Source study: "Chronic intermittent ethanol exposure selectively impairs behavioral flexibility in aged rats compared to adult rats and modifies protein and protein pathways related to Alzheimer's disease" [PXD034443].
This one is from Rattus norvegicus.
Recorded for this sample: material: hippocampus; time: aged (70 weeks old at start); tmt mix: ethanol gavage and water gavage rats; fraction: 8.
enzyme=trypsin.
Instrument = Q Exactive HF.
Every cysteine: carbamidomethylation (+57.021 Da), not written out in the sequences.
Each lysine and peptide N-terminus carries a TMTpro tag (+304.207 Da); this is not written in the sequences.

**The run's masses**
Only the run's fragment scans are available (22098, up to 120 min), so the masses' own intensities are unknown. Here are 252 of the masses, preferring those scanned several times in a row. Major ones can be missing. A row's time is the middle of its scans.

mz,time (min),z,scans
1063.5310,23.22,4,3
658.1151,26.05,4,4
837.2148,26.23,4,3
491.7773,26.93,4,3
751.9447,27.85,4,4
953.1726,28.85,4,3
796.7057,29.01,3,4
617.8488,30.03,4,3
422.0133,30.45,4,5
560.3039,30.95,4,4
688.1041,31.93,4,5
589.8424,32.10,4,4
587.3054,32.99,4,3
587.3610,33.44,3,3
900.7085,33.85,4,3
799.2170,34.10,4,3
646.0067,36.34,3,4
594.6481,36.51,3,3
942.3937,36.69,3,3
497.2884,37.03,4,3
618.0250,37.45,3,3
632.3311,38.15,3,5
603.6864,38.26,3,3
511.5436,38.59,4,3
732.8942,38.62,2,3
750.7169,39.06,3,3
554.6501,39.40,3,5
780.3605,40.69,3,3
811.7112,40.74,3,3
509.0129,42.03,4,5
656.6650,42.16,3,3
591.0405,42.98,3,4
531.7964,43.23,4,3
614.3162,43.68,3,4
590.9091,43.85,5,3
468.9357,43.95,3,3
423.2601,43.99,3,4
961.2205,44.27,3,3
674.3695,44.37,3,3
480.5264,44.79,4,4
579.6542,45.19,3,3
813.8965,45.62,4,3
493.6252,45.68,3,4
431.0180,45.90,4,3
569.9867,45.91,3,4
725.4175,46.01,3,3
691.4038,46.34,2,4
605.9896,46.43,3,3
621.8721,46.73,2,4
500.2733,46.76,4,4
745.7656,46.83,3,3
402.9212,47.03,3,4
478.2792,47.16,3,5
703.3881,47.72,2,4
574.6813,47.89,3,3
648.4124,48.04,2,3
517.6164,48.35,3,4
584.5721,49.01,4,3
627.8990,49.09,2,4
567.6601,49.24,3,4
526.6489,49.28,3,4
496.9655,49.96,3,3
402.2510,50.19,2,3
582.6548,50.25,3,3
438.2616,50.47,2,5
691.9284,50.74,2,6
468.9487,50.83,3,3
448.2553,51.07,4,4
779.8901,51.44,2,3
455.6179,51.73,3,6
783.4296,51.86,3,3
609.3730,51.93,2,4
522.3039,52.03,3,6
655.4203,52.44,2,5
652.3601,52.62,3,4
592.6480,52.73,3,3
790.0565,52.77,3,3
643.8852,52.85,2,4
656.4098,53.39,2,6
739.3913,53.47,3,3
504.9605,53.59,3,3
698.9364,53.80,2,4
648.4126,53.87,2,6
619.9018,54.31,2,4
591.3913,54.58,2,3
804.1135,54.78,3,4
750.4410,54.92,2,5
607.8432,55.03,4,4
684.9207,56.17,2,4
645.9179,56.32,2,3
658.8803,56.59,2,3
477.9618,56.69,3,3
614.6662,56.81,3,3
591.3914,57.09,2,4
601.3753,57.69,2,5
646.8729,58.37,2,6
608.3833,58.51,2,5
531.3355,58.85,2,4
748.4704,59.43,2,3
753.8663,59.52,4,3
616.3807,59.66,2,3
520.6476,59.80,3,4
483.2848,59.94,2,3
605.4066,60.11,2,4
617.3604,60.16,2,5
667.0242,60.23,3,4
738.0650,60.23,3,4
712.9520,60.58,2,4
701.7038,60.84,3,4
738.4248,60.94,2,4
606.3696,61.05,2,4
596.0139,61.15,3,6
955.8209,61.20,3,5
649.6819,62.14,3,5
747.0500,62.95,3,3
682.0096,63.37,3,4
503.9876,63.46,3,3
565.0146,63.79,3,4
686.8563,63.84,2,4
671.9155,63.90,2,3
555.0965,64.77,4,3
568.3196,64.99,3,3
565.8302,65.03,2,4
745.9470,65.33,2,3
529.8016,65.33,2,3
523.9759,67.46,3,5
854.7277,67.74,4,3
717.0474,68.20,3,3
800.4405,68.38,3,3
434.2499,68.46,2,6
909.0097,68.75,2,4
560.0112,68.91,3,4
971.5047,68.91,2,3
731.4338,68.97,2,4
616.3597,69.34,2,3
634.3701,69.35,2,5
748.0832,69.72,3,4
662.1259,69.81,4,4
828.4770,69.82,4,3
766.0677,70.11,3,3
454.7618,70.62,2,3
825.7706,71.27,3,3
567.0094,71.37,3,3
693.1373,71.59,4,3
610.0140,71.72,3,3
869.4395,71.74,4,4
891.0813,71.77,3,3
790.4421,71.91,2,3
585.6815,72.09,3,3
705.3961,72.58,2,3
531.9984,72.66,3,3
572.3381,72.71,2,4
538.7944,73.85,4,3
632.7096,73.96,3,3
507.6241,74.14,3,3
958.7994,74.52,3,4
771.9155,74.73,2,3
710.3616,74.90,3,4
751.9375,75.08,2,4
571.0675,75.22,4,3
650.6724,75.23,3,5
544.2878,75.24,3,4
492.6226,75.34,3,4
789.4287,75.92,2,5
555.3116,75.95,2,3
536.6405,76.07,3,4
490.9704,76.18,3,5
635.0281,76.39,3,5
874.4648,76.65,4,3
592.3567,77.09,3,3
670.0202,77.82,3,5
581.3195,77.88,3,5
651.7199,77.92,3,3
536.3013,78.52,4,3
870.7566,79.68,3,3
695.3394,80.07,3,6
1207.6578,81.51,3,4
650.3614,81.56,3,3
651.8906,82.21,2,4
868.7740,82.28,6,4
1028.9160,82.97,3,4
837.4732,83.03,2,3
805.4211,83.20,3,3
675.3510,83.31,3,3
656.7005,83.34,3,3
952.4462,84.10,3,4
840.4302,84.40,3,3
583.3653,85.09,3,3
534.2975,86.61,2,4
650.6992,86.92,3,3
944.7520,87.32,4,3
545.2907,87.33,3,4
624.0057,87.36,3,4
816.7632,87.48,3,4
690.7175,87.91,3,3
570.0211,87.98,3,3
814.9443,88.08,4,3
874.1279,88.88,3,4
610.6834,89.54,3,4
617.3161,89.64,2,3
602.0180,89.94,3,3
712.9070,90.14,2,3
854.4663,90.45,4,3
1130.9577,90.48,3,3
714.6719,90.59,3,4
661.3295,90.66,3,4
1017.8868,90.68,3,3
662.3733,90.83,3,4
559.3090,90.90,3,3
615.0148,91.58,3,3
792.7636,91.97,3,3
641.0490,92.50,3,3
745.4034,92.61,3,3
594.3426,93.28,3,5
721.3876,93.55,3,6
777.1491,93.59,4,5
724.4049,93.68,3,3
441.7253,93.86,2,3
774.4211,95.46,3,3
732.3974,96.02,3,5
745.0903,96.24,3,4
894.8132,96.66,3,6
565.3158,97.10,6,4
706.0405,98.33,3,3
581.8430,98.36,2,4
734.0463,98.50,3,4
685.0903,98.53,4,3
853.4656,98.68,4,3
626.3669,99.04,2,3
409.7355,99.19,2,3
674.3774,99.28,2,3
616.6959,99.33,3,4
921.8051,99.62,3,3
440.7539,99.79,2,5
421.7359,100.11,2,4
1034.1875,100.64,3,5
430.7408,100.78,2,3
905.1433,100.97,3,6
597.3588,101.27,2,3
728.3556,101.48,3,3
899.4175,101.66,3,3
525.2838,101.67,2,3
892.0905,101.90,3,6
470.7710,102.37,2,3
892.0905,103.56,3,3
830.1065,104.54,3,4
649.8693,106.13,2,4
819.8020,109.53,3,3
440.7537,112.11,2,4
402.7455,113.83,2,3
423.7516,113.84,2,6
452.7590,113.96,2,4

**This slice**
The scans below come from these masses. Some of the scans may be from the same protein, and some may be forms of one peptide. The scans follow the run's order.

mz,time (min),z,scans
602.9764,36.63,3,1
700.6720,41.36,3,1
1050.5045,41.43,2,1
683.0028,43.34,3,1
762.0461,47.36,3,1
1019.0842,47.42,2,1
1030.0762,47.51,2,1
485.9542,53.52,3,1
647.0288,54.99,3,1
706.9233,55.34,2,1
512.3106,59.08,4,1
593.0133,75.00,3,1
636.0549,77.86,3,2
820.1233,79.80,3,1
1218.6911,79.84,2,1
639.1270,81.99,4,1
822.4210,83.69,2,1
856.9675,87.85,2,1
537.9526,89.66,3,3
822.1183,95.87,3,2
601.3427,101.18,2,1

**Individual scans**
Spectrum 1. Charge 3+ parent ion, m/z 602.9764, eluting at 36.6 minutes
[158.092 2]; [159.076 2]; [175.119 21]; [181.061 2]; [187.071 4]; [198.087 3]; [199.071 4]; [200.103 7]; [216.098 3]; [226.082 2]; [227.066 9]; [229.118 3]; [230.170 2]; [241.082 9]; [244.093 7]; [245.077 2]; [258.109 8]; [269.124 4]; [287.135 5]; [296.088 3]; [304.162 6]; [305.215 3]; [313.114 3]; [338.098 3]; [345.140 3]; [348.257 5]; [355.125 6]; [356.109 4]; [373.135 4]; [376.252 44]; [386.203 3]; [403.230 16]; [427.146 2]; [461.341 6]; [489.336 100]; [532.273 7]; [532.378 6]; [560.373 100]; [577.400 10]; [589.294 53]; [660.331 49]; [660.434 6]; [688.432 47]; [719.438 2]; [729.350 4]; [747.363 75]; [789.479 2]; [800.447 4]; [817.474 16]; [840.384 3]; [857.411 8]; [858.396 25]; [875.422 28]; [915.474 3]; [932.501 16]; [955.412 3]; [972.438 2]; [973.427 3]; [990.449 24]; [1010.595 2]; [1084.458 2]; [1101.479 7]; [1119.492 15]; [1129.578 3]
Assignment: ALAQEDQSAGEVER
Posterior probability: 0.99
Source protein: Spectrin beta chain, non-erythrocytic 2 (Sptbn2, Q9QWN8)
Ions assigned: 158.092 is y1-NH3+, 159.076 is internal SA, 175.119 is y1+, 187.071 is internal GE, 198.087 is internal QS-H2O, 200.103 is internal AQ, 216.098 is internal QS, 227.066 is internal ED-H2O, 229.118 is internal EV, 244.093 is internal DQ, 245.077 is internal ED, 258.109 is internal QE, 287.135 is y2-NH3+, 304.162 is y2+, 305.215 is tag ion, 345.140 is internal SAGE, 348.257 is a1+, 355.125 is internal QED-H2O, 373.135 is internal QED, 376.252 is b1+, 386.203 is y3-NH3+, 403.230 is y3+, 461.341 is a2+, 489.336 is b2+, 532.273 is y4+, 532.378 is a3+, 560.373 is b3+, 589.294 is y5+, 660.331 is y6+, 660.434 is a4+, 688.432 is b4+, 729.350 is y7-H2O+, 747.363 is y7+, 789.479 is a5+, 800.447 is b5-NH3+, 817.474 is b5+, 857.411 is y8-H2O+, 858.396 is y8-NH3+, 875.422 is y8+, 915.474 is b6-NH3+, 932.501 is b6+, 972.438 is y9-H2O+, 973.427 is y9-NH3+, 990.449 is y9+, 1101.479 is y10-H2O+, 1119.492 is y10+, 1129.578 is b8-H2O+

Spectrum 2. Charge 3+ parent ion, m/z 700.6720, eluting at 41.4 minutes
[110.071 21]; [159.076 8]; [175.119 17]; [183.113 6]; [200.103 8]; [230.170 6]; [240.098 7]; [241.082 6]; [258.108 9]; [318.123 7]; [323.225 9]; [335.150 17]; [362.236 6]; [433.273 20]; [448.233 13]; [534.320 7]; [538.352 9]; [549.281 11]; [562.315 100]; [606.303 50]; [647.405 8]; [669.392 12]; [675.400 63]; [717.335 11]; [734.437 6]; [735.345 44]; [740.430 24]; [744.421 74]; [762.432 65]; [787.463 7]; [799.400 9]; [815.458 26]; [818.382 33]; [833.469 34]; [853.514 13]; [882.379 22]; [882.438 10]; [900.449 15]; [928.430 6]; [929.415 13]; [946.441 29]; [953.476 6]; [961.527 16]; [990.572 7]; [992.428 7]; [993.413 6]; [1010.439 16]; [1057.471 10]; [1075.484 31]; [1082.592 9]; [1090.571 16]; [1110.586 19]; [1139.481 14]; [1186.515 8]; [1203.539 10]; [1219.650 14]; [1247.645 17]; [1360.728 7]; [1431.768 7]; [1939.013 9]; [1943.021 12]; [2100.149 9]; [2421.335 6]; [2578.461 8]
Assignment: GAELSAQEQM[Oxidation]EGTLCR
Posterior probability: 0.99
Source protein: Spectrin beta chain, non-erythrocytic 2 (Sptbn2, Q9QWN8)
Ions assigned: 159.076 is internal SA, 175.119 is y1+, 200.103 is internal AQ, 240.098 is internal QE-H2O, 258.108 is internal QE, 318.123 is y2-NH3+, 335.150 is y2+, 362.236 is b1+, 433.273 is b2+, 448.233 is y3+, 534.320 is a3+, 549.281 is y4+, 562.315 is b3+, 606.303 is y5+, 647.405 is a4+, 675.400 is b4+, 717.335 is y6-H2O+, 734.437 is a5+, 735.345 is y6+, 744.421 is b5-H2O+, 762.432 is b5+, 815.458 is b6-H2O+, 818.382 is y7-CH4SO+, 833.469 is b6+, 882.379 is y7+, 946.441 is y8-CH4SO+, 961.527 is b7+, 992.428 is y8-H2O+, 993.413 is y8-NH3+, 1010.439 is y8+, 1075.484 is y9-CH4SO+, 1090.571 is b8+, 1139.481 is y9+, 1203.539 is y10-CH4SO+

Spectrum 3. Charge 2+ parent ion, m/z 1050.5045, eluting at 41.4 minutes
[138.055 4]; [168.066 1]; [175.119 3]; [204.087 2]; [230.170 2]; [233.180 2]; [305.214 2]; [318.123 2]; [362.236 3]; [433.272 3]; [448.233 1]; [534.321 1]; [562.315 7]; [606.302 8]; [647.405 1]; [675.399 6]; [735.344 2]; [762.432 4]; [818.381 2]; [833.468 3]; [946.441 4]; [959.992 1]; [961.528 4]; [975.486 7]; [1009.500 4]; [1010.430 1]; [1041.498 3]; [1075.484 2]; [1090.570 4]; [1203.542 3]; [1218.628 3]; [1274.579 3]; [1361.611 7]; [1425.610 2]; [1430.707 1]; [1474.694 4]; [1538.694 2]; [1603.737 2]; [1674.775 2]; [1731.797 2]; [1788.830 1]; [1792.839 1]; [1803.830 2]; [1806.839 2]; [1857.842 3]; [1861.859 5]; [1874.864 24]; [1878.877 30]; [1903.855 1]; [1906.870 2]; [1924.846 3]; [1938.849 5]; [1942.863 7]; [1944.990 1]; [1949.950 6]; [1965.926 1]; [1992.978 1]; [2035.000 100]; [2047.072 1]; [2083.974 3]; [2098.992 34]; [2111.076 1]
The same neutral mass as scan 2, at another charge and at about the same time. Recurring here: scan 2's b6+, b7+, b8+, y1+, y3+, y5+, y6+ and y8+.
Assignment: GAELSAQEQM[Oxidation]EGTLCR
Posterior probability: 0.99
Source protein: Spectrin beta chain, non-erythrocytic 2 (Sptbn2, Q9QWN8)
Ions assigned: 175.119 is y1+, 305.214 is tag ion, 318.123 is y2-NH3+, 362.236 is b1+, 433.272 is b2+, 448.233 is y3+, 534.321 is a3+, 562.315 is b3+, 606.302 is y5+, 647.405 is a4+, 675.399 is b4+, 735.344 is y6+, 762.432 is b5+, 818.381 is y7-CH4SO+, 833.468 is b6+, 946.441 is y8-CH4SO+, 961.528 is b7+, 1010.430 is y8+, 1041.498 is p-H2O++, 1075.484 is y9-CH4SO+, 1090.570 is b8+, 1203.542 is y10-CH4SO+, 1218.628 is b9+, 1274.579 is y11-CH4SO+, 1361.611 is y12-CH4SO+, 1425.610 is y12+, 1430.707 is b11-CH4SO+, 1474.694 is y13-CH4SO+, 1538.694 is y13+, 1603.737 is y14-CH4SO+, 1674.775 is y15-CH4SO+

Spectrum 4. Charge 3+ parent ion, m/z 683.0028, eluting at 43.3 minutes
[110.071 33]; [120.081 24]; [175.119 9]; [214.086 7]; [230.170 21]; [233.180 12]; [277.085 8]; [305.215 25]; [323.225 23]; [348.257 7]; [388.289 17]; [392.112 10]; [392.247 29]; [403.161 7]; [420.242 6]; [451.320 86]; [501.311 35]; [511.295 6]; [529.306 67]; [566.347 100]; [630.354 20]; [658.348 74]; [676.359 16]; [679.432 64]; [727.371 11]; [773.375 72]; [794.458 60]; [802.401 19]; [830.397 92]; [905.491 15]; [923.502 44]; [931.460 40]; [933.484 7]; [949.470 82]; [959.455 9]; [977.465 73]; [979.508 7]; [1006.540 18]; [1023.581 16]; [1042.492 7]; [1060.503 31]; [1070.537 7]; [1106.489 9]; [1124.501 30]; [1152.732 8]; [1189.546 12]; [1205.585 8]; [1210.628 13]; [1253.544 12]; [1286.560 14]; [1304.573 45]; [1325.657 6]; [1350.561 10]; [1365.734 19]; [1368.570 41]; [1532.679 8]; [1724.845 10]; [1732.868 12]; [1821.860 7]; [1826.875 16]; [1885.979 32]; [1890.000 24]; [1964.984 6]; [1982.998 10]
Assignment: SHEN[Deamidated]GFM[Oxidation]EDLDK
Posterior probability: 0.99
Source protein: Glutamate receptor ionotropic, NMDA 1 (Grin1, P35439)
Ions assigned: 110.071 is imm H, 120.081 is imm F, 277.085 is internal M[Oxidation]E, 305.215 is tag ion, 392.112 is internal M[Oxidation]ED, 392.247 is b1+, 451.320 is y1+, 501.311 is a2+, 511.295 is b2-H2O+, 529.306 is b2+, 566.347 is y2+, 630.354 is a3+, 658.348 is b3+, 679.432 is y3+, 773.375 is b4+, 794.458 is y4+, 802.401 is a5+, 830.397 is b5+, 905.491 is y5-H2O+, 923.502 is y5+, 949.470 is a6+, 959.455 is b6-H2O+, 977.465 is b6+, 1006.540 is y6-CH4SO+, 1060.503 is b7-CH4SO+, 1070.537 is y6+, 1106.489 is b7-H2O+, 1124.501 is b7+, 1189.546 is b8-CH4SO+, 1210.628 is y8-CH4SO+, 1253.544 is b8+, 1304.573 is b9-CH4SO+, 1325.657 is y9-CH4SO+, 1350.561 is b9-H2O+, 1368.570 is b9+, 1532.679 is b11-CH4SO+

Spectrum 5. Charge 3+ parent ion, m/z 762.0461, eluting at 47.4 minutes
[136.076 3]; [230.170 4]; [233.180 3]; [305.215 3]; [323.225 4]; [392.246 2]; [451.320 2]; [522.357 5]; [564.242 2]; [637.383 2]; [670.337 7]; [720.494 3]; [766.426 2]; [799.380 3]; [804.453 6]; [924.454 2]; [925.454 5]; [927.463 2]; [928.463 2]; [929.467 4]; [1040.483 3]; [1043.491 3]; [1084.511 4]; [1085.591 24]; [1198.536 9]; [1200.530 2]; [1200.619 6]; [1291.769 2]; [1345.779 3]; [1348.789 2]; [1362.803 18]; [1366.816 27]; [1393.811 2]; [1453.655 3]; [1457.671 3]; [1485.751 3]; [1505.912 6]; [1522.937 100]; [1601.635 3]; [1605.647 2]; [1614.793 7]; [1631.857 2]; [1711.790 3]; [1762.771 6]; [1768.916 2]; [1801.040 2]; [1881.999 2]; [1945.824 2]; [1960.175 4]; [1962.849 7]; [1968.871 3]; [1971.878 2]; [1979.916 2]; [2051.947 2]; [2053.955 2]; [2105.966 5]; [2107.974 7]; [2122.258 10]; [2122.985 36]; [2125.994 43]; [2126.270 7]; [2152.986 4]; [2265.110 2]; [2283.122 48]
Assignment: SYDEGLDDYREDAK
Posterior probability: 0.99
Source protein: Rho GTPase-activating protein 21 (Arhgap21, A0A8I6GDA1)
Ions assigned: 136.076 is imm Y, 305.215 is tag ion, 392.246 is b1+, 451.320 is y1+, 522.357 is y2+, 637.383 is y3+, 670.337 is b3+, 766.426 is y4+, 799.380 is b4+, 1084.511 is b7+, 1085.591 is y6+, 1200.619 is y7+, 1485.751 is y10+, 1614.793 is y11+, 1762.771 is b12+

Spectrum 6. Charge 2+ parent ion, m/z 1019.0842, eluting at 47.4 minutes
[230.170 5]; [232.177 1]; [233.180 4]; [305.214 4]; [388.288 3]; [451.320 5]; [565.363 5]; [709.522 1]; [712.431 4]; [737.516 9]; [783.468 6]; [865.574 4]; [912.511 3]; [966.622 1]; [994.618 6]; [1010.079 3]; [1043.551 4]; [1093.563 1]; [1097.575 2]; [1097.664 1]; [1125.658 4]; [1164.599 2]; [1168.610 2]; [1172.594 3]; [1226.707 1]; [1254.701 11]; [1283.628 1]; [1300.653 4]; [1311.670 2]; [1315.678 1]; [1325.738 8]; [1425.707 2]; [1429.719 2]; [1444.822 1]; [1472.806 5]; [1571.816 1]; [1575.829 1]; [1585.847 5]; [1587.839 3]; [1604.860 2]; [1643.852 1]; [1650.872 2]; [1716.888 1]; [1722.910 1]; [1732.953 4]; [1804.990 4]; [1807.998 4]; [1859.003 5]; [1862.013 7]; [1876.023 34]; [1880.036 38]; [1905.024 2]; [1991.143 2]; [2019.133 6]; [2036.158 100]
Assignment: KQEMEAFNK
Posterior probability: 0.99
Source protein: Spectrin beta chain, non-erythrocytic 2 (Sptbn2, Q9QWN8)
Ions assigned: 305.214 is tag ion, 451.320 is y1+, 565.363 is y2+, 709.522 is a1+, 712.431 is y3+, 737.516 is b1+, 783.468 is y4+, 865.574 is b2+, 912.511 is y5+, 966.622 is a3+, 994.618 is b3+, 1010.079 is p-H2O++, 1043.551 is y6+, 1097.664 is a4+, 1125.658 is b4+, 1172.594 is y7+, 1226.707 is a5+, 1254.701 is b5+, 1283.628 is y8-NH3+, 1300.653 is y8+, 1325.738 is b6+, 1472.806 is b7+

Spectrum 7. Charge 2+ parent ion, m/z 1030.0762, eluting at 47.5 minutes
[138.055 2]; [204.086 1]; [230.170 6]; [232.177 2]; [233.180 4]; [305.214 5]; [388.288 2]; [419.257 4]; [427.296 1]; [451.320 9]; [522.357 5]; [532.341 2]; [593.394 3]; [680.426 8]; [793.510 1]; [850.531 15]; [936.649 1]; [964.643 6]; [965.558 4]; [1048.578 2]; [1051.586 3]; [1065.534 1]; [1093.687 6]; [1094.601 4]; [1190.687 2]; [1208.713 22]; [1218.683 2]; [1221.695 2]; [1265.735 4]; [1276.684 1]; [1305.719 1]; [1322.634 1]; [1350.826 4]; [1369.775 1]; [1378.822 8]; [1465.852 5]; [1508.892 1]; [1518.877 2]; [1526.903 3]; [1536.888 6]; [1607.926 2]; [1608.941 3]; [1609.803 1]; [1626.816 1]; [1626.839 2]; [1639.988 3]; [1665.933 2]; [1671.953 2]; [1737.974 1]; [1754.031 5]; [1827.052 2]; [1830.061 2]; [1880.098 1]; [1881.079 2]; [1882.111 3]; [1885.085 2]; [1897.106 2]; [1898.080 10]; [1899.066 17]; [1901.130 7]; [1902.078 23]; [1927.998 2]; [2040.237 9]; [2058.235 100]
Assignment: KQEMEAFNK + a sodium ion in place of a proton (+21.982 Da) (site open)
Posterior probability: 0.40
Other contenders: anything else (prob. 0.60)
Source protein: Spectrin beta chain, non-erythrocytic 2 (Sptbn2, Q9QWN8), if the peptide is right
Ions assigned: 305.214 is tag ion, 451.320 is y1+, 1065.534 is y6+, 1276.684 is b5+, 1322.634 is y8+

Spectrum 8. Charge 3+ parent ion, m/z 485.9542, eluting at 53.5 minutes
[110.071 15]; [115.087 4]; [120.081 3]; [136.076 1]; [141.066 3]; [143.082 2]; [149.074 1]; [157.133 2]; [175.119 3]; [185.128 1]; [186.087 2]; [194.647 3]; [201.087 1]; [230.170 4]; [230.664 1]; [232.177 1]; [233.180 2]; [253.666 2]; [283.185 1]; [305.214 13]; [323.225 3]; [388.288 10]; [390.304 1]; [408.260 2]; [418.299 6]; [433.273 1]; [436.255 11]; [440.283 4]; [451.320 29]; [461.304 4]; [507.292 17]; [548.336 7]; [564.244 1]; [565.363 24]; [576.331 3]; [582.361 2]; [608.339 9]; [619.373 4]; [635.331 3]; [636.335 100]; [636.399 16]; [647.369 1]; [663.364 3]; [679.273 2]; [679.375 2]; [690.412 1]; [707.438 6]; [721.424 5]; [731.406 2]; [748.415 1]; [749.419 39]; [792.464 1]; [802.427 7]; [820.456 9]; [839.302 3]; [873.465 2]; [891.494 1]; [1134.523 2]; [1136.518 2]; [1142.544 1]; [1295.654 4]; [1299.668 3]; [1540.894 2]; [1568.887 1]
Assignment: MAELAANK
Posterior probability: 0.99
Source protein: Spectrin beta chain, non-erythrocytic 2 (Sptbn2, Q9QWN8)
Ions assigned: 115.087 is internal AA-CO, 143.082 is internal AA, 157.133 is internal LA-CO, 185.128 is internal LA, 186.087 is internal AN, 201.087 is internal AE, 283.185 is y2++, 305.214 is tag ion, 408.260 is a1+, 436.255 is b1+, 451.320 is y1+, 507.292 is b2+, 548.336 is y2-NH3+, 565.363 is y2+, 608.339 is a3+, 619.373 is y3-NH3+, 636.335 is b3+, 636.399 is y3+, 690.412 is y4-NH3+, 707.438 is y4+, 721.424 is a4+, 731.406 is b4-H2O+, 749.419 is b4+, 792.464 is a5+, 820.456 is b5+, 891.494 is b6+

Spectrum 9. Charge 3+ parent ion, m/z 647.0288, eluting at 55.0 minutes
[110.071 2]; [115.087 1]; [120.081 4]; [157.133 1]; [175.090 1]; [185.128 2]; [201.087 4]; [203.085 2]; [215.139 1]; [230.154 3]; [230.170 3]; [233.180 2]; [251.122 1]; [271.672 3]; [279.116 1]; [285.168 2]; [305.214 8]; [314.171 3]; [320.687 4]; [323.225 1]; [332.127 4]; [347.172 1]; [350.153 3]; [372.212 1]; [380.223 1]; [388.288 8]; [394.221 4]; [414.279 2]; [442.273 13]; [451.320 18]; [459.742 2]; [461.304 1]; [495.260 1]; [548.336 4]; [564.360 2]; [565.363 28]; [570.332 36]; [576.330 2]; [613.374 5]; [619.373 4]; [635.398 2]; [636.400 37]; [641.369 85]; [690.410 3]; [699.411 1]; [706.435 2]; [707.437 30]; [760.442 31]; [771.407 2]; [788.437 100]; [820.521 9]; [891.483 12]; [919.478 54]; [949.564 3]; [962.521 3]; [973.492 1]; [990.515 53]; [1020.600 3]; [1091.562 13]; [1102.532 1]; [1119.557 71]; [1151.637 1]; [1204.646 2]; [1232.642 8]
Compared with scan 8, this peptide measures about 483.22 Da heavier. Shared peaks include scan 8's y1+, y2+, y3+ and y4+. Moved by the same mass: scan 8's b1+ to 919.478 (b5+ here), b2+ to 990.515 (b6+ here), b3+ to 1119.557 (b7+ here), b4+ to 1232.642 (b8+ here).
Assignment: HQAFMAELAANK
Posterior probability: 0.99
Source protein: Spectrin beta chain, non-erythrocytic 2 (Sptbn2, Q9QWN8)
Ions assigned: 110.071 is imm H, 120.081 is imm F, 157.133 is internal LA-CO, 175.090 is internal MA-CO, 185.128 is internal LA, 201.087 is internal AE, 203.085 is internal MA, 251.122 is internal FM-CO, 279.116 is internal FM, 305.214 is tag ion, 314.171 is internal AEL, 332.127 is internal MAE, 347.172 is internal QAF, 350.153 is internal AFM, 414.279 is a1+, 442.273 is b1+, 451.320 is y1+, 548.336 is y2-NH3+, 565.363 is y2+, 570.332 is b2+, 576.330 is y8++, 613.374 is a3+, 619.373 is y3-NH3+, 636.400 is y3+, 641.369 is b3+, 690.410 is y4-NH3+, 707.437 is y4+, 760.442 is a4+, 771.407 is b4-NH3+, 788.437 is b4+, 820.521 is y5+, 891.483 is a5+, 919.478 is b5+, 949.564 is y6+, 962.521 is a6+, 973.492 is b6-NH3+, 990.515 is b6+, 1020.600 is y7+, 1091.562 is a7+, 1102.532 is b7-NH3+, 1119.557 is b7+, 1151.637 is y8+, 1204.646 is a8+, 1232.642 is b8+

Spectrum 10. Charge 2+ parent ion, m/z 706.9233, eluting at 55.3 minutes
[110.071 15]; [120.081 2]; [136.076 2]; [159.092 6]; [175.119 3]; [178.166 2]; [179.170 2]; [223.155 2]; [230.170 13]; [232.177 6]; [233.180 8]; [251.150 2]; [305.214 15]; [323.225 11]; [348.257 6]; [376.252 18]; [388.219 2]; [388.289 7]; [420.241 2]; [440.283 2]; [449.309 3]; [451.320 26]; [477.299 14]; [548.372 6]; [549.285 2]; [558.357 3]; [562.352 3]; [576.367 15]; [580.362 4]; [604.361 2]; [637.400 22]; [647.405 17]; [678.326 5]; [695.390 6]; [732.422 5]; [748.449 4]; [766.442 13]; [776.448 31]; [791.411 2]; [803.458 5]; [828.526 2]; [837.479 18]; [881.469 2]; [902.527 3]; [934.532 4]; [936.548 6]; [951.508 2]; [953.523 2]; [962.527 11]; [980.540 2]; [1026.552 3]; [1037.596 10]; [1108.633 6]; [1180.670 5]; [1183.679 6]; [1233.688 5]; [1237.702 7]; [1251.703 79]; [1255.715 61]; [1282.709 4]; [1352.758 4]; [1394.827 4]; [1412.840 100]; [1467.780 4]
Assignment: ATVAEWK
Posterior probability: 0.99
Source protein: Spectrin beta chain, non-erythrocytic 2 (Sptbn2, Q9QWN8)
Ions assigned: 159.092 is imm W, 305.214 is tag ion, 348.257 is a1+, 376.252 is b1+, 449.309 is a2+, 451.320 is y1+, 477.299 is b2+, 548.372 is a3+, 558.357 is b3-H2O+, 576.367 is b3+, 637.400 is y2+, 647.405 is b4+, 748.449 is a5+, 766.442 is y3+, 776.448 is b5+, 837.479 is y4+, 934.532 is a6+, 936.548 is y5+, 962.527 is b6+, 1037.596 is y6+, 1412.840 is p+

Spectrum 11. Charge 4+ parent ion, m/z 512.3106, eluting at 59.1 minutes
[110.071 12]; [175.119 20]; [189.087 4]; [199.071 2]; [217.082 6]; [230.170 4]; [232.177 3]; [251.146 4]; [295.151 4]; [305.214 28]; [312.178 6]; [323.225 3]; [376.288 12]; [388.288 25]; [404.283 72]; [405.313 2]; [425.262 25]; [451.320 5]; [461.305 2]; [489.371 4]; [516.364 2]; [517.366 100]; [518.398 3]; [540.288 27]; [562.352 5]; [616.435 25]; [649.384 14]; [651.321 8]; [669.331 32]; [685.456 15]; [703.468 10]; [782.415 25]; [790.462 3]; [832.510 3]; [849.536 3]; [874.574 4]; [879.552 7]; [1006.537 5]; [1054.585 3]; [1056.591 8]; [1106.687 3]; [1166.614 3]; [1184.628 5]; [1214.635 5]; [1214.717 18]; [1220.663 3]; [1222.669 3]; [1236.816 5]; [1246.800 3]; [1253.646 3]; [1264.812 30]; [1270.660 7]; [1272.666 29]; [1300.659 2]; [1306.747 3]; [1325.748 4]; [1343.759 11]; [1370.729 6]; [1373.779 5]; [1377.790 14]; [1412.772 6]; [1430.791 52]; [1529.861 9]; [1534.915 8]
Assignment: VLVSEKLEDLHR
Posterior probability: 0.99
Source protein: Spectrin beta chain, non-erythrocytic 2 (Sptbn2, Q9QWN8)
Ions assigned: 110.071 is imm H, 175.119 is y1+, 189.087 is internal SE-CO, 199.071 is internal SE-H2O, 217.082 is internal SE, 295.151 is y2-NH3+, 305.214 is tag ion, 312.178 is y2+, 376.288 is a1+, 404.283 is b1+, 425.262 is y3+, 489.371 is a2+, 517.366 is b2+, 540.288 is y4+, 562.352 is internal EK, 616.435 is b3+, 649.384 is internal SEK, 651.321 is y5-H2O+, 669.331 is y5+, 685.456 is b4-H2O+, 703.468 is b4+, 782.415 is y6+, 790.462 is internal KLED, 832.510 is b5+, 1214.717 is y7+, 1236.816 is a6+, 1246.800 is b6-H2O+, 1264.812 is b6+, 1325.748 is y8-H2O+, 1343.759 is y8+, 1412.772 is y9-H2O+, 1430.791 is y9+, 1529.861 is y10+

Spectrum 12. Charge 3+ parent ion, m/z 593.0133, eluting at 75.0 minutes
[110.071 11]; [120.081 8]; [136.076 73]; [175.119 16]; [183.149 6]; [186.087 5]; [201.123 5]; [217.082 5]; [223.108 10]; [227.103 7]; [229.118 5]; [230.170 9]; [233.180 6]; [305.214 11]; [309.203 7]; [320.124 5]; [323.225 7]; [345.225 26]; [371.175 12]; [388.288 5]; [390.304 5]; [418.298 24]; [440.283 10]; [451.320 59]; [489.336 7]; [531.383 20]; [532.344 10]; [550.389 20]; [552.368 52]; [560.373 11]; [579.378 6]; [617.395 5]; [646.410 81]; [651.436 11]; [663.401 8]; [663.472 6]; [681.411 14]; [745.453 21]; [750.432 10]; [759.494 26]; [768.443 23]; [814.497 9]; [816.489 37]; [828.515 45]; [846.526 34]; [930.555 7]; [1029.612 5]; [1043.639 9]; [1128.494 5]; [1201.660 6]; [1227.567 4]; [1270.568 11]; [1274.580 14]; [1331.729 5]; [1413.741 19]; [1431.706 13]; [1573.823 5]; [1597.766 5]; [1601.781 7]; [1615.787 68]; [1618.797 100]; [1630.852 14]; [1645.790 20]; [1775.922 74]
Assignment: LIDISYSETK
Posterior probability: 0.99
Source protein: Rho GTPase-activating protein 21 (Arhgap21, A0A8I6GDA1)
Ions assigned: 136.076 is imm Y, 201.123 is internal IS, 217.082 is internal SE, 229.118 is internal ID, 305.214 is tag ion, 390.304 is a1+, 418.298 is b1+, 451.320 is y1+, 531.383 is b2+, 552.368 is y2+, 646.410 is b3+, 663.401 is y3-H2O+, 681.411 is y3+, 750.432 is y4-H2O+, 759.494 is b4+, 768.443 is y4+, 828.515 is b5-H2O+, 846.526 is b5+

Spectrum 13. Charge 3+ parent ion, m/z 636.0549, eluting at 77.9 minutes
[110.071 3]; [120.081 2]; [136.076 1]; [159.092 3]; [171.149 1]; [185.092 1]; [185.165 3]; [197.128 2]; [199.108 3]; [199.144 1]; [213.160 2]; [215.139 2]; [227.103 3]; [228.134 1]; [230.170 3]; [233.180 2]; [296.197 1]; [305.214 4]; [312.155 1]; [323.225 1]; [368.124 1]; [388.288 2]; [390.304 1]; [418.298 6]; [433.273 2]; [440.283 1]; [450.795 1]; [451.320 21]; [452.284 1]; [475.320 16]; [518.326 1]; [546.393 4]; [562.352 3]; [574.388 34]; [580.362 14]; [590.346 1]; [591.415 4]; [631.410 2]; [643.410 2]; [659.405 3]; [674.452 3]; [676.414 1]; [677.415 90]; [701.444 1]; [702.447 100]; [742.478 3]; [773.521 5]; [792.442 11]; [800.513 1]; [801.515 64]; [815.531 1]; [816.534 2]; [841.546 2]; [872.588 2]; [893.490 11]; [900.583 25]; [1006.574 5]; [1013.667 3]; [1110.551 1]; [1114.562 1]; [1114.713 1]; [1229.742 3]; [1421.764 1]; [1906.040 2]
Assignment: LGVQVVITDPEK
Posterior probability: 0.99
Source protein: T-complex protein 1 subunit alpha (Tcp1, P28480)
Ions assigned: 171.149 is internal VV-CO, 185.165 is internal VI-CO, 197.128 is internal IT-H2O, 199.108 is internal PE-CO, 199.144 is internal VV, 213.160 is internal VI, 215.139 is internal IT, 227.103 is internal PE, 228.134 is internal VQ, 305.214 is tag ion, 390.304 is a1+, 418.298 is b1+, 451.320 is y1+, 475.320 is b2+, 546.393 is a3+, 562.352 is y2-H2O+, 574.388 is b3+, 580.362 is y2+, 659.405 is y3-H2O+, 674.452 is a4+, 677.415 is y3+, 702.447 is b4+, 773.521 is a5+, 792.442 is y4+, 801.515 is b5+, 872.588 is a6+, 893.490 is y5+, 900.583 is b6+, 1006.574 is y6+, 1013.667 is b7+, 1114.713 is b8+, 1229.742 is b9+

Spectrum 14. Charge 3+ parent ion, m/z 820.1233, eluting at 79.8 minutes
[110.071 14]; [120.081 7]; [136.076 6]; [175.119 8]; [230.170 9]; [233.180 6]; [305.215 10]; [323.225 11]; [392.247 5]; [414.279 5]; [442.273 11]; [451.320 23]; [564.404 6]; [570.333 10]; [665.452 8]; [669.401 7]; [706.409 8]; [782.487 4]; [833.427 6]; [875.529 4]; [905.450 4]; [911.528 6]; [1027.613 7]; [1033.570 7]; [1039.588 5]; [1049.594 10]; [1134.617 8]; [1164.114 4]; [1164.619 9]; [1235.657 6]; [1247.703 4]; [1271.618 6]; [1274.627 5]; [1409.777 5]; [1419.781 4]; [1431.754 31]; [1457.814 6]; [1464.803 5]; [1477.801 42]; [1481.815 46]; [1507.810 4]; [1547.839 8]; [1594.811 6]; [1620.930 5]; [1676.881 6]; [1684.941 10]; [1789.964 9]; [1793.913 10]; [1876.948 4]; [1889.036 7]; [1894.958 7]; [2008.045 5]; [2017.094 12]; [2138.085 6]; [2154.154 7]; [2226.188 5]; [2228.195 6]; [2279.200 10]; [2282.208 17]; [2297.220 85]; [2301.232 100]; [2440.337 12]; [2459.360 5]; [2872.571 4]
Assignment: HQVLEQALADYAQTIK, carrying a sodium ion in place of a proton (+21.982 Da) at an undetermined site
Posterior probability: 0.90
Source protein: Spectrin beta chain, non-erythrocytic 2 (Sptbn2, Q9QWN8)
Ions assigned: 110.071 is imm H, 136.076 is imm Y, 305.215 is tag ion, 414.279 is a1+, 442.273 is b1+, 451.320 is y1+, 564.404 is y2+, 570.333 is b2+, 665.452 is y3+, 669.401 is b3+, 782.487 is b4+, 833.427 is b12++, 911.528 is b5+, 1027.613 is y6+, 1039.588 is b6+, 1164.619 is y7+, 1235.657 is y8+, 1419.781 is y10+, 1431.754 is b10+, 1547.839 is y11+, 1594.811 is b11+, 1676.881 is y12+, 1789.964 is y13+, 1793.913 is b13+, 1876.948 is b14-H2O+, 1889.036 is y14+, 1894.958 is b14+, 2008.045 is b15+, 2017.094 is y15+

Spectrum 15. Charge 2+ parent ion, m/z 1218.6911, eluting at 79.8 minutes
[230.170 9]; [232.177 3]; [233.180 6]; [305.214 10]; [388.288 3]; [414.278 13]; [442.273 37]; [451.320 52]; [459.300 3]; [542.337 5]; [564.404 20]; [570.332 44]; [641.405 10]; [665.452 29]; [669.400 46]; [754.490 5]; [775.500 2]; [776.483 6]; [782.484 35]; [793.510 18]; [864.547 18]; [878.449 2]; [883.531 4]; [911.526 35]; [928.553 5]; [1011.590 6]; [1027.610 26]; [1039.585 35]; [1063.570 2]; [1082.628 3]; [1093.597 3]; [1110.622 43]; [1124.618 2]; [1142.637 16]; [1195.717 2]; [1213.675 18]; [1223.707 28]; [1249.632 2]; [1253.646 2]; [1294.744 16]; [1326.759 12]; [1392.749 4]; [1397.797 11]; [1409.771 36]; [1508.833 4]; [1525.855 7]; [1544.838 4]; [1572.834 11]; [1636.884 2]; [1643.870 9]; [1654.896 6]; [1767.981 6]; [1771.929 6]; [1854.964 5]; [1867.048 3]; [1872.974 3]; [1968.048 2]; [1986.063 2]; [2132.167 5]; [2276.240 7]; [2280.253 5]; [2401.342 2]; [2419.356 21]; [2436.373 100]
Against scan 14, the neutral mass is about 21.98 Da lighter. The peaks in common include scan 14's b3+, b4+, b5+, b6+, y1+, y2+, y3+ and y6+. Moved by the same mass: scan 14's b10+ to 1409.771, b11+ to 1572.834, b13+ to 1771.929, b14+ to 1872.974, b15+ to 1986.063.
Assignment: HQVLEQALADYAQTIK
Posterior probability: 0.99
Source protein: Spectrin beta chain, non-erythrocytic 2 (Sptbn2, Q9QWN8)
Ions assigned: 305.214 is tag ion, 414.278 is a1+, 442.273 is b1+, 451.320 is y1+, 542.337 is a2+, 564.404 is y2+, 570.332 is b2+, 641.405 is a3+, 665.452 is y3+, 669.400 is b3+, 754.490 is a4+, 775.500 is y4-H2O+, 776.483 is y4-NH3+, 782.484 is b4+, 793.510 is y4+, 864.547 is y5+, 883.531 is a5+, 911.526 is b5+, 1011.590 is a6+, 1027.610 is y6+, 1039.585 is b6+, 1082.628 is a7+, 1093.597 is b7-NH3+, 1110.622 is b7+, 1124.618 is y7-H2O+, 1142.637 is y7+, 1195.717 is a8+, 1213.675 is y8+, 1223.707 is b8+, 1294.744 is b9+, 1326.759 is y9+, 1392.749 is b10-NH3+, 1397.797 is y10+, 1409.771 is b10+, 1508.833 is y11-NH3+, 1525.855 is y11+, 1544.838 is a11+, 1572.834 is b11+, 1636.884 is y12-H2O+, 1643.870 is b12+, 1654.896 is y12+, 1767.981 is y13+, 1771.929 is b13+, 1854.964 is b14-H2O+, 1867.048 is y14+, 1872.974 is b14+, 1968.048 is b15-H2O+, 1986.063 is b15+, 2436.373 is p+

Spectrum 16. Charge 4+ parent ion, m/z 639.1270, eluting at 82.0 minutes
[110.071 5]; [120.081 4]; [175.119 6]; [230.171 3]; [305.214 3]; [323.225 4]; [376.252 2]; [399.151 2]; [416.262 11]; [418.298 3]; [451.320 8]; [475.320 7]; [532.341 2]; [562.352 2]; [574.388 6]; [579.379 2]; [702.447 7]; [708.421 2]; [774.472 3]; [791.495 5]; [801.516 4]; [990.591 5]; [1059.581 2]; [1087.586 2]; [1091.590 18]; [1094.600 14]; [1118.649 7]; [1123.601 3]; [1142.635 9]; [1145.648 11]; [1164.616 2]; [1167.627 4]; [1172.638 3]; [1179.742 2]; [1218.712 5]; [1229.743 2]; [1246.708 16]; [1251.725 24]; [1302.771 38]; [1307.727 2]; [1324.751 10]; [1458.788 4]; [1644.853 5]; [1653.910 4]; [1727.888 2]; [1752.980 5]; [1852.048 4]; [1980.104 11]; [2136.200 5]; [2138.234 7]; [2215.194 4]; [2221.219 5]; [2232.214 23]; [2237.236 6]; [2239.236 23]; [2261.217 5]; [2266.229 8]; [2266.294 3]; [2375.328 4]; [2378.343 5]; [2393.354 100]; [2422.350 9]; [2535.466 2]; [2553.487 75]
Against scan 13, the neutral mass is about 647.34 Da heavier. Recurring here: that scan's b1+, b2+, b3+, b4+ and b5+. Moved by the same mass: scan 13's y6+ to 1653.910 (y11+ here).
Assignment: LGVQVVITDPEKLDQIR plus a sodium ion in place of a proton (+21.982 Da), site not determined
Posterior probability: 0.90
Source protein: T-complex protein 1 subunit alpha (Tcp1, P28480)
Ions assigned: 175.119 is y1+, 305.214 is tag ion, 416.262 is y3+, 418.298 is b1+, 475.320 is b2+, 574.388 is b3+, 702.447 is b4+, 801.516 is b5+, 1251.725 is b9+, 1302.771 is y8+, 1653.910 is y11+, 1752.980 is y12+, 1852.048 is y13+, 1980.104 is y14+, 2136.200 is y16+, 2138.234 is b14+, 2266.294 is b15+, 2553.487 is p+

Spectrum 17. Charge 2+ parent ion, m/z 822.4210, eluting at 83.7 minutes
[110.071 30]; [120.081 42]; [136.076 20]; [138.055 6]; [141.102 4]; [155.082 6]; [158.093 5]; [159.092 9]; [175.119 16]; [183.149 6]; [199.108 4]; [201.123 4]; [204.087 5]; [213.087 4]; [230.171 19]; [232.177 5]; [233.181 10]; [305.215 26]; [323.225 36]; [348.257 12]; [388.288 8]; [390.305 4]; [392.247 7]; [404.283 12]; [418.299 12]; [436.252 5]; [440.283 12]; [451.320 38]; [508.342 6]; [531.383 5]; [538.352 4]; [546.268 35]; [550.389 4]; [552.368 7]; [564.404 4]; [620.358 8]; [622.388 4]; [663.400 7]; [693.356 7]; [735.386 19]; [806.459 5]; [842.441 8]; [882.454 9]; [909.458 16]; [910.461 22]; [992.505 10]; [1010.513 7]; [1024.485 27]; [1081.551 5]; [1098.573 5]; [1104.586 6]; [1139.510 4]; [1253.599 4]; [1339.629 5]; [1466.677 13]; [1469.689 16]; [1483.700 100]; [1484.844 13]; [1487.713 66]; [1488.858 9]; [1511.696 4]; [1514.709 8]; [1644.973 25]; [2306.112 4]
Assignment: SLDDFQAW[Dioxidation]LGR
Posterior probability: 0.85
Other contenders: anything else (prob. 0.15)
Source protein: Spectrin beta chain, non-erythrocytic 2 (Sptbn2, Q9QWN8)
Ions assigned: 120.081 is imm F, 158.093 is y1-NH3+, 159.092 is imm W, 175.119 is y1+, 305.215 is tag ion, 392.247 is b1+, 546.268 is y4-NH3+, 620.358 is b3+, 735.386 is b4+, 882.454 is b5+, 909.458 is y7+, 992.505 is b6-H2O+, 1010.513 is b6+, 1024.485 is y8+, 1081.551 is b7+, 1139.510 is y9+

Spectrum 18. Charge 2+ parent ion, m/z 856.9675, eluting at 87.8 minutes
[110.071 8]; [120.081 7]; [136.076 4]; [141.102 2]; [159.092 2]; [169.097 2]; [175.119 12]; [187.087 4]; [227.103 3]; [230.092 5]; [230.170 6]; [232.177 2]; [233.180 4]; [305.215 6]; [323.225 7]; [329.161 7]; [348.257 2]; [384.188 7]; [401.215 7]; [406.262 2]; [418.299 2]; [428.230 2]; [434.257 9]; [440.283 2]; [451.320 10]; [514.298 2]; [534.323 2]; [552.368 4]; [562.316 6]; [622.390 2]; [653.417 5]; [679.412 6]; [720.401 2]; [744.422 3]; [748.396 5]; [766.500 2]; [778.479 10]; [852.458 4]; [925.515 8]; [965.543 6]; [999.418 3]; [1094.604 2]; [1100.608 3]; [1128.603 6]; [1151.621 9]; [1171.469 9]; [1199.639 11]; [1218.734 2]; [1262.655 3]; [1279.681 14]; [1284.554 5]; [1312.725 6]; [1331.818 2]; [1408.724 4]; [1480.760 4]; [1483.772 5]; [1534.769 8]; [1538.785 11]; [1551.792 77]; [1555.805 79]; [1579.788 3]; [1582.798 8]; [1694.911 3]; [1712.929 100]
Assignment: EQWLN[Ammonia-loss]GLALPER
Posterior probability: 0.65
Other contenders: anything else (prob. 0.35)
Source protein: Spectrin beta chain, non-erythrocytic 2 (Sptbn2, Q9QWN8), if the peptide is right
Ions assigned: 159.092 is imm W, 175.119 is y1+, 305.215 is tag ion, 384.188 is y3-NH3+, 401.215 is y3+, 406.262 is a1+, 428.230 is internal QWL, 434.257 is b1+, 514.298 is y4+, 534.323 is a2+, 562.316 is b2+, 720.401 is a3+, 748.396 is b3+, 852.458 is y8+, 965.543 is y9+, 1100.608 is a7+, 1128.603 is b7+, 1151.621 is y10+, 1199.639 is b8+, 1262.655 is y11-NH3+, 1279.681 is y11+, 1312.725 is b9+, 1712.929 is p+

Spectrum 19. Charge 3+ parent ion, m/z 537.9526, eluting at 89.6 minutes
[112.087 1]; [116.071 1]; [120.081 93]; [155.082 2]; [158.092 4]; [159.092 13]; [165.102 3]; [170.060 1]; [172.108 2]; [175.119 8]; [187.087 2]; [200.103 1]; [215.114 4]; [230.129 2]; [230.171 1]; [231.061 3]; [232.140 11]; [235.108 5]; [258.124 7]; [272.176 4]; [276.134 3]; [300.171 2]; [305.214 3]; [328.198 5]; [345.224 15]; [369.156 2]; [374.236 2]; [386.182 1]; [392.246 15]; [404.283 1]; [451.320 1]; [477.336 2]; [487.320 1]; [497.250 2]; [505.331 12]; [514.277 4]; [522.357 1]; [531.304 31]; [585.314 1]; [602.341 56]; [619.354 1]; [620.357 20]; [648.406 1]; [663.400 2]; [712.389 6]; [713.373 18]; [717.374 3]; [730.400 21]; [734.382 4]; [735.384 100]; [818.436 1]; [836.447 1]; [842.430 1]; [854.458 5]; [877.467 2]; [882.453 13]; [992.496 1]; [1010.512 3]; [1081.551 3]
Against scan 17, this peptide measures about 31.99 Da lighter. The peaks in common include scan 17's b1+, b3+, b4+, b5+, b6+, b7+ and y1+. Moved by the same mass: that scan's y7+ to 877.467, y8+ to 992.496.
Assignment: SLDDFQAWLGR
Posterior probability: 0.99
Source protein: Spectrin beta chain, non-erythrocytic 2 (Sptbn2, Q9QWN8)
Ions assigned: 112.087 is imm R-NH3, 120.081 is imm F, 158.092 is y1-NH3+, 159.092 is imm W, 172.108 is internal QA-CO, 175.119 is y1+, 200.103 is internal QA, 215.114 is y2-NH3+, 230.129 is internal AW-CO, 231.061 is internal DD, 232.140 is y2+, 258.124 is internal AW, 272.176 is internal WL-CO, 276.134 is internal FQ, 300.171 is internal WL, 305.214 is tag ion, 328.198 is y3-NH3+, 345.224 is y3+, 386.182 is internal QAW, 392.246 is b1+, 477.336 is a2+, 487.320 is b2-H2O+, 505.331 is b2+, 514.277 is y4-NH3+, 531.304 is y4+, 585.314 is y5-NH3+, 602.341 is y5+, 620.357 is b3+, 713.373 is y6-NH3+, 717.374 is b4-H2O+, 730.400 is y6+, 735.384 is b4+, 854.458 is a5+, 877.467 is y7+, 882.453 is b5+, 992.496 is y8+, 1010.512 is b6+, 1081.551 is b7+

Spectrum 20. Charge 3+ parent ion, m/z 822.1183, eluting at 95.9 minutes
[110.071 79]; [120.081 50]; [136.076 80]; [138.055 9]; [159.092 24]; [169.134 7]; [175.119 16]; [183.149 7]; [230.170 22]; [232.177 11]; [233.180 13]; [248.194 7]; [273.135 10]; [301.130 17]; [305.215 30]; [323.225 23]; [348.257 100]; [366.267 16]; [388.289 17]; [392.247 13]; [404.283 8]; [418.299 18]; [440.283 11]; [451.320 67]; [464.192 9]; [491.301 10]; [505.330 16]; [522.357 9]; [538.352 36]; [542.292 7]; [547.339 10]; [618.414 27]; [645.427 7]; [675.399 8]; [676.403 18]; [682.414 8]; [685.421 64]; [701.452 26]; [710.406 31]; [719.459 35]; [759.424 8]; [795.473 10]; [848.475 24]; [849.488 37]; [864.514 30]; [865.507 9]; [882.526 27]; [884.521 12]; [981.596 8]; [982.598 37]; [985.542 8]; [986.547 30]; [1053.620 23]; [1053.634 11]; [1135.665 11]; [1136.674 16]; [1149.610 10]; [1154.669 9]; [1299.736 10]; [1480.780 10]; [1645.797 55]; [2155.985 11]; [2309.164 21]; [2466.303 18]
Assignment: SIITYVATYYHYFSK
Posterior probability: 0.99
Source protein: Spectrin beta chain, non-erythrocytic 2 (Sptbn2, Q9QWN8)
Ions assigned: 110.071 is imm H, 120.081 is imm F, 136.076 is imm Y, 273.135 is internal YH-CO, 301.130 is internal YH, 305.215 is tag ion, 392.247 is b1+, 451.320 is y1+, 464.192 is internal YYH, 505.330 is b2+, 538.352 is y2+, 618.414 is b3+, 685.421 is y3+, 701.452 is b4-H2O+, 719.459 is b4+, 864.514 is b5-H2O+, 882.526 is b5+, 981.596 is b6+, 985.542 is y5+, 1135.665 is b8-H2O+

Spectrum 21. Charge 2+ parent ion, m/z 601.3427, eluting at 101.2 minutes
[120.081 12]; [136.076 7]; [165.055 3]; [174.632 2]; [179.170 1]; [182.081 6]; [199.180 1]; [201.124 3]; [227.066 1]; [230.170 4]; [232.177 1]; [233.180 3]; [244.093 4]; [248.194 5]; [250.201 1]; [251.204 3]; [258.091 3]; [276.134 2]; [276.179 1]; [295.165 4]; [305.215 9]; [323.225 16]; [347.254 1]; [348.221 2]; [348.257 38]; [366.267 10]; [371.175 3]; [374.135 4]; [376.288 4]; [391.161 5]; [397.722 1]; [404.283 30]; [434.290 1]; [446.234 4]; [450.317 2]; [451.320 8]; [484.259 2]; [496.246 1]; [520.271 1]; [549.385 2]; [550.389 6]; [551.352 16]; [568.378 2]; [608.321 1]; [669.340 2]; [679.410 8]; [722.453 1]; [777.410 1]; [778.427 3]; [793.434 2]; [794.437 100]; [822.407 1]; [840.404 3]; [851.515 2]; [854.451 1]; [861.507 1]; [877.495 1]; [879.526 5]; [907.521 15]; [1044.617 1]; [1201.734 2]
Assignment: VFQDLLY
Posterior probability: 0.99
Source protein: Spectrin beta chain, non-erythrocytic 2 (Sptbn2, Q9QWN8)
Ions assigned: 120.081 is imm F, 136.076 is imm Y, 182.081 is y1+, 244.093 is internal QD, 276.134 is internal FQ, 295.165 is y2+, 305.215 is tag ion, 376.288 is a1+, 391.161 is internal FQD, 404.283 is b1+, 551.352 is b2+, 679.410 is b3+, 777.410 is b4-NH3+, 794.437 is b4+, 879.526 is a5+, 907.521 is b5+

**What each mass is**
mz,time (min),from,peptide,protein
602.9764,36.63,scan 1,ALAQEDQSAGEVER,Sptbn2
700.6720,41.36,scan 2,GAELSAQEQM[Oxidation]EGTLCR,Sptbn2
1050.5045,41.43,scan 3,GAELSAQEQM[Oxidation]EGTLCR,Sptbn2
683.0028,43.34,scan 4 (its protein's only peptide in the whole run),SHEN[Deamidated]GFM[Oxidation]EDLDK,Grin1 (rests on one peptide)
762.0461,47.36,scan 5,SYDEGLDDYREDAK,Arhgap21
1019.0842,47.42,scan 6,KQEMEAFNK,Sptbn2
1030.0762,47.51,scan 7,KQEMEAFNK + a sodium ion in place of a proton (+21.982 Da) (site open) (only a guess),"Sptbn2, if the peptide is right"
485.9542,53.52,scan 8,MAELAANK,Sptbn2
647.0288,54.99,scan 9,HQAFMAELAANK,Sptbn2
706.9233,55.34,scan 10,ATVAEWK,Sptbn2
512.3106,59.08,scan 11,VLVSEKLEDLHR,Sptbn2
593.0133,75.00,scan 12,LIDISYSETK,Arhgap21
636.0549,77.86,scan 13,LGVQVVITDPEK,Tcp1
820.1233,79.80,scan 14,HQVLEQALADYAQTIK with a sodium ion in place of a proton (+21.982 Da) (unlocalised),Sptbn2
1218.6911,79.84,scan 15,HQVLEQALADYAQTIK,Sptbn2
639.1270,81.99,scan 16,LGVQVVITDPEKLDQIR with a sodium ion in place of a proton (+21.982 Da) (unlocalised),Tcp1
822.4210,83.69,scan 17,SLDDFQAW[Dioxidation]LGR,Sptbn2
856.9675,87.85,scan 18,EQWLN[Ammonia-loss]GLALPER (uncertain),"Sptbn2, if the peptide is right"
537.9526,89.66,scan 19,SLDDFQAWLGR,Sptbn2
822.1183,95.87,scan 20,SIITYVATYYHYFSK,Sptbn2
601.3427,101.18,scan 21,VFQDLLY,Sptbn2

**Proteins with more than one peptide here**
- Scans 1, 2, 3, 6, 8, 9, 10, 11, 14, 15, 17, 19, 20 and 21: 11 peptides of Spectrin beta chain, non-erythrocytic 2 (Sptbn2, Q9QWN8). These scans cover residues 268-282, 536-542, 1073-1083, 1319-1330, 1352-1363, 1448-1461, 1630-1645, 1770-1776 and 2212-2236 of its 2388 residues. Scans 7 and 18 may belong here too.
- Scans 5 and 12: 2 peptides of Rho GTPase-activating protein 21 (Arhgap21, A0A8I6GDA1). These scans cover residues 884-897 and 1026-1035 of its 1981 residues.
- Scans 13 and 16: 2 peptides of T-complex protein 1 subunit alpha (Tcp1, P28480). These scans cover residues 248-264 of its 556 residues.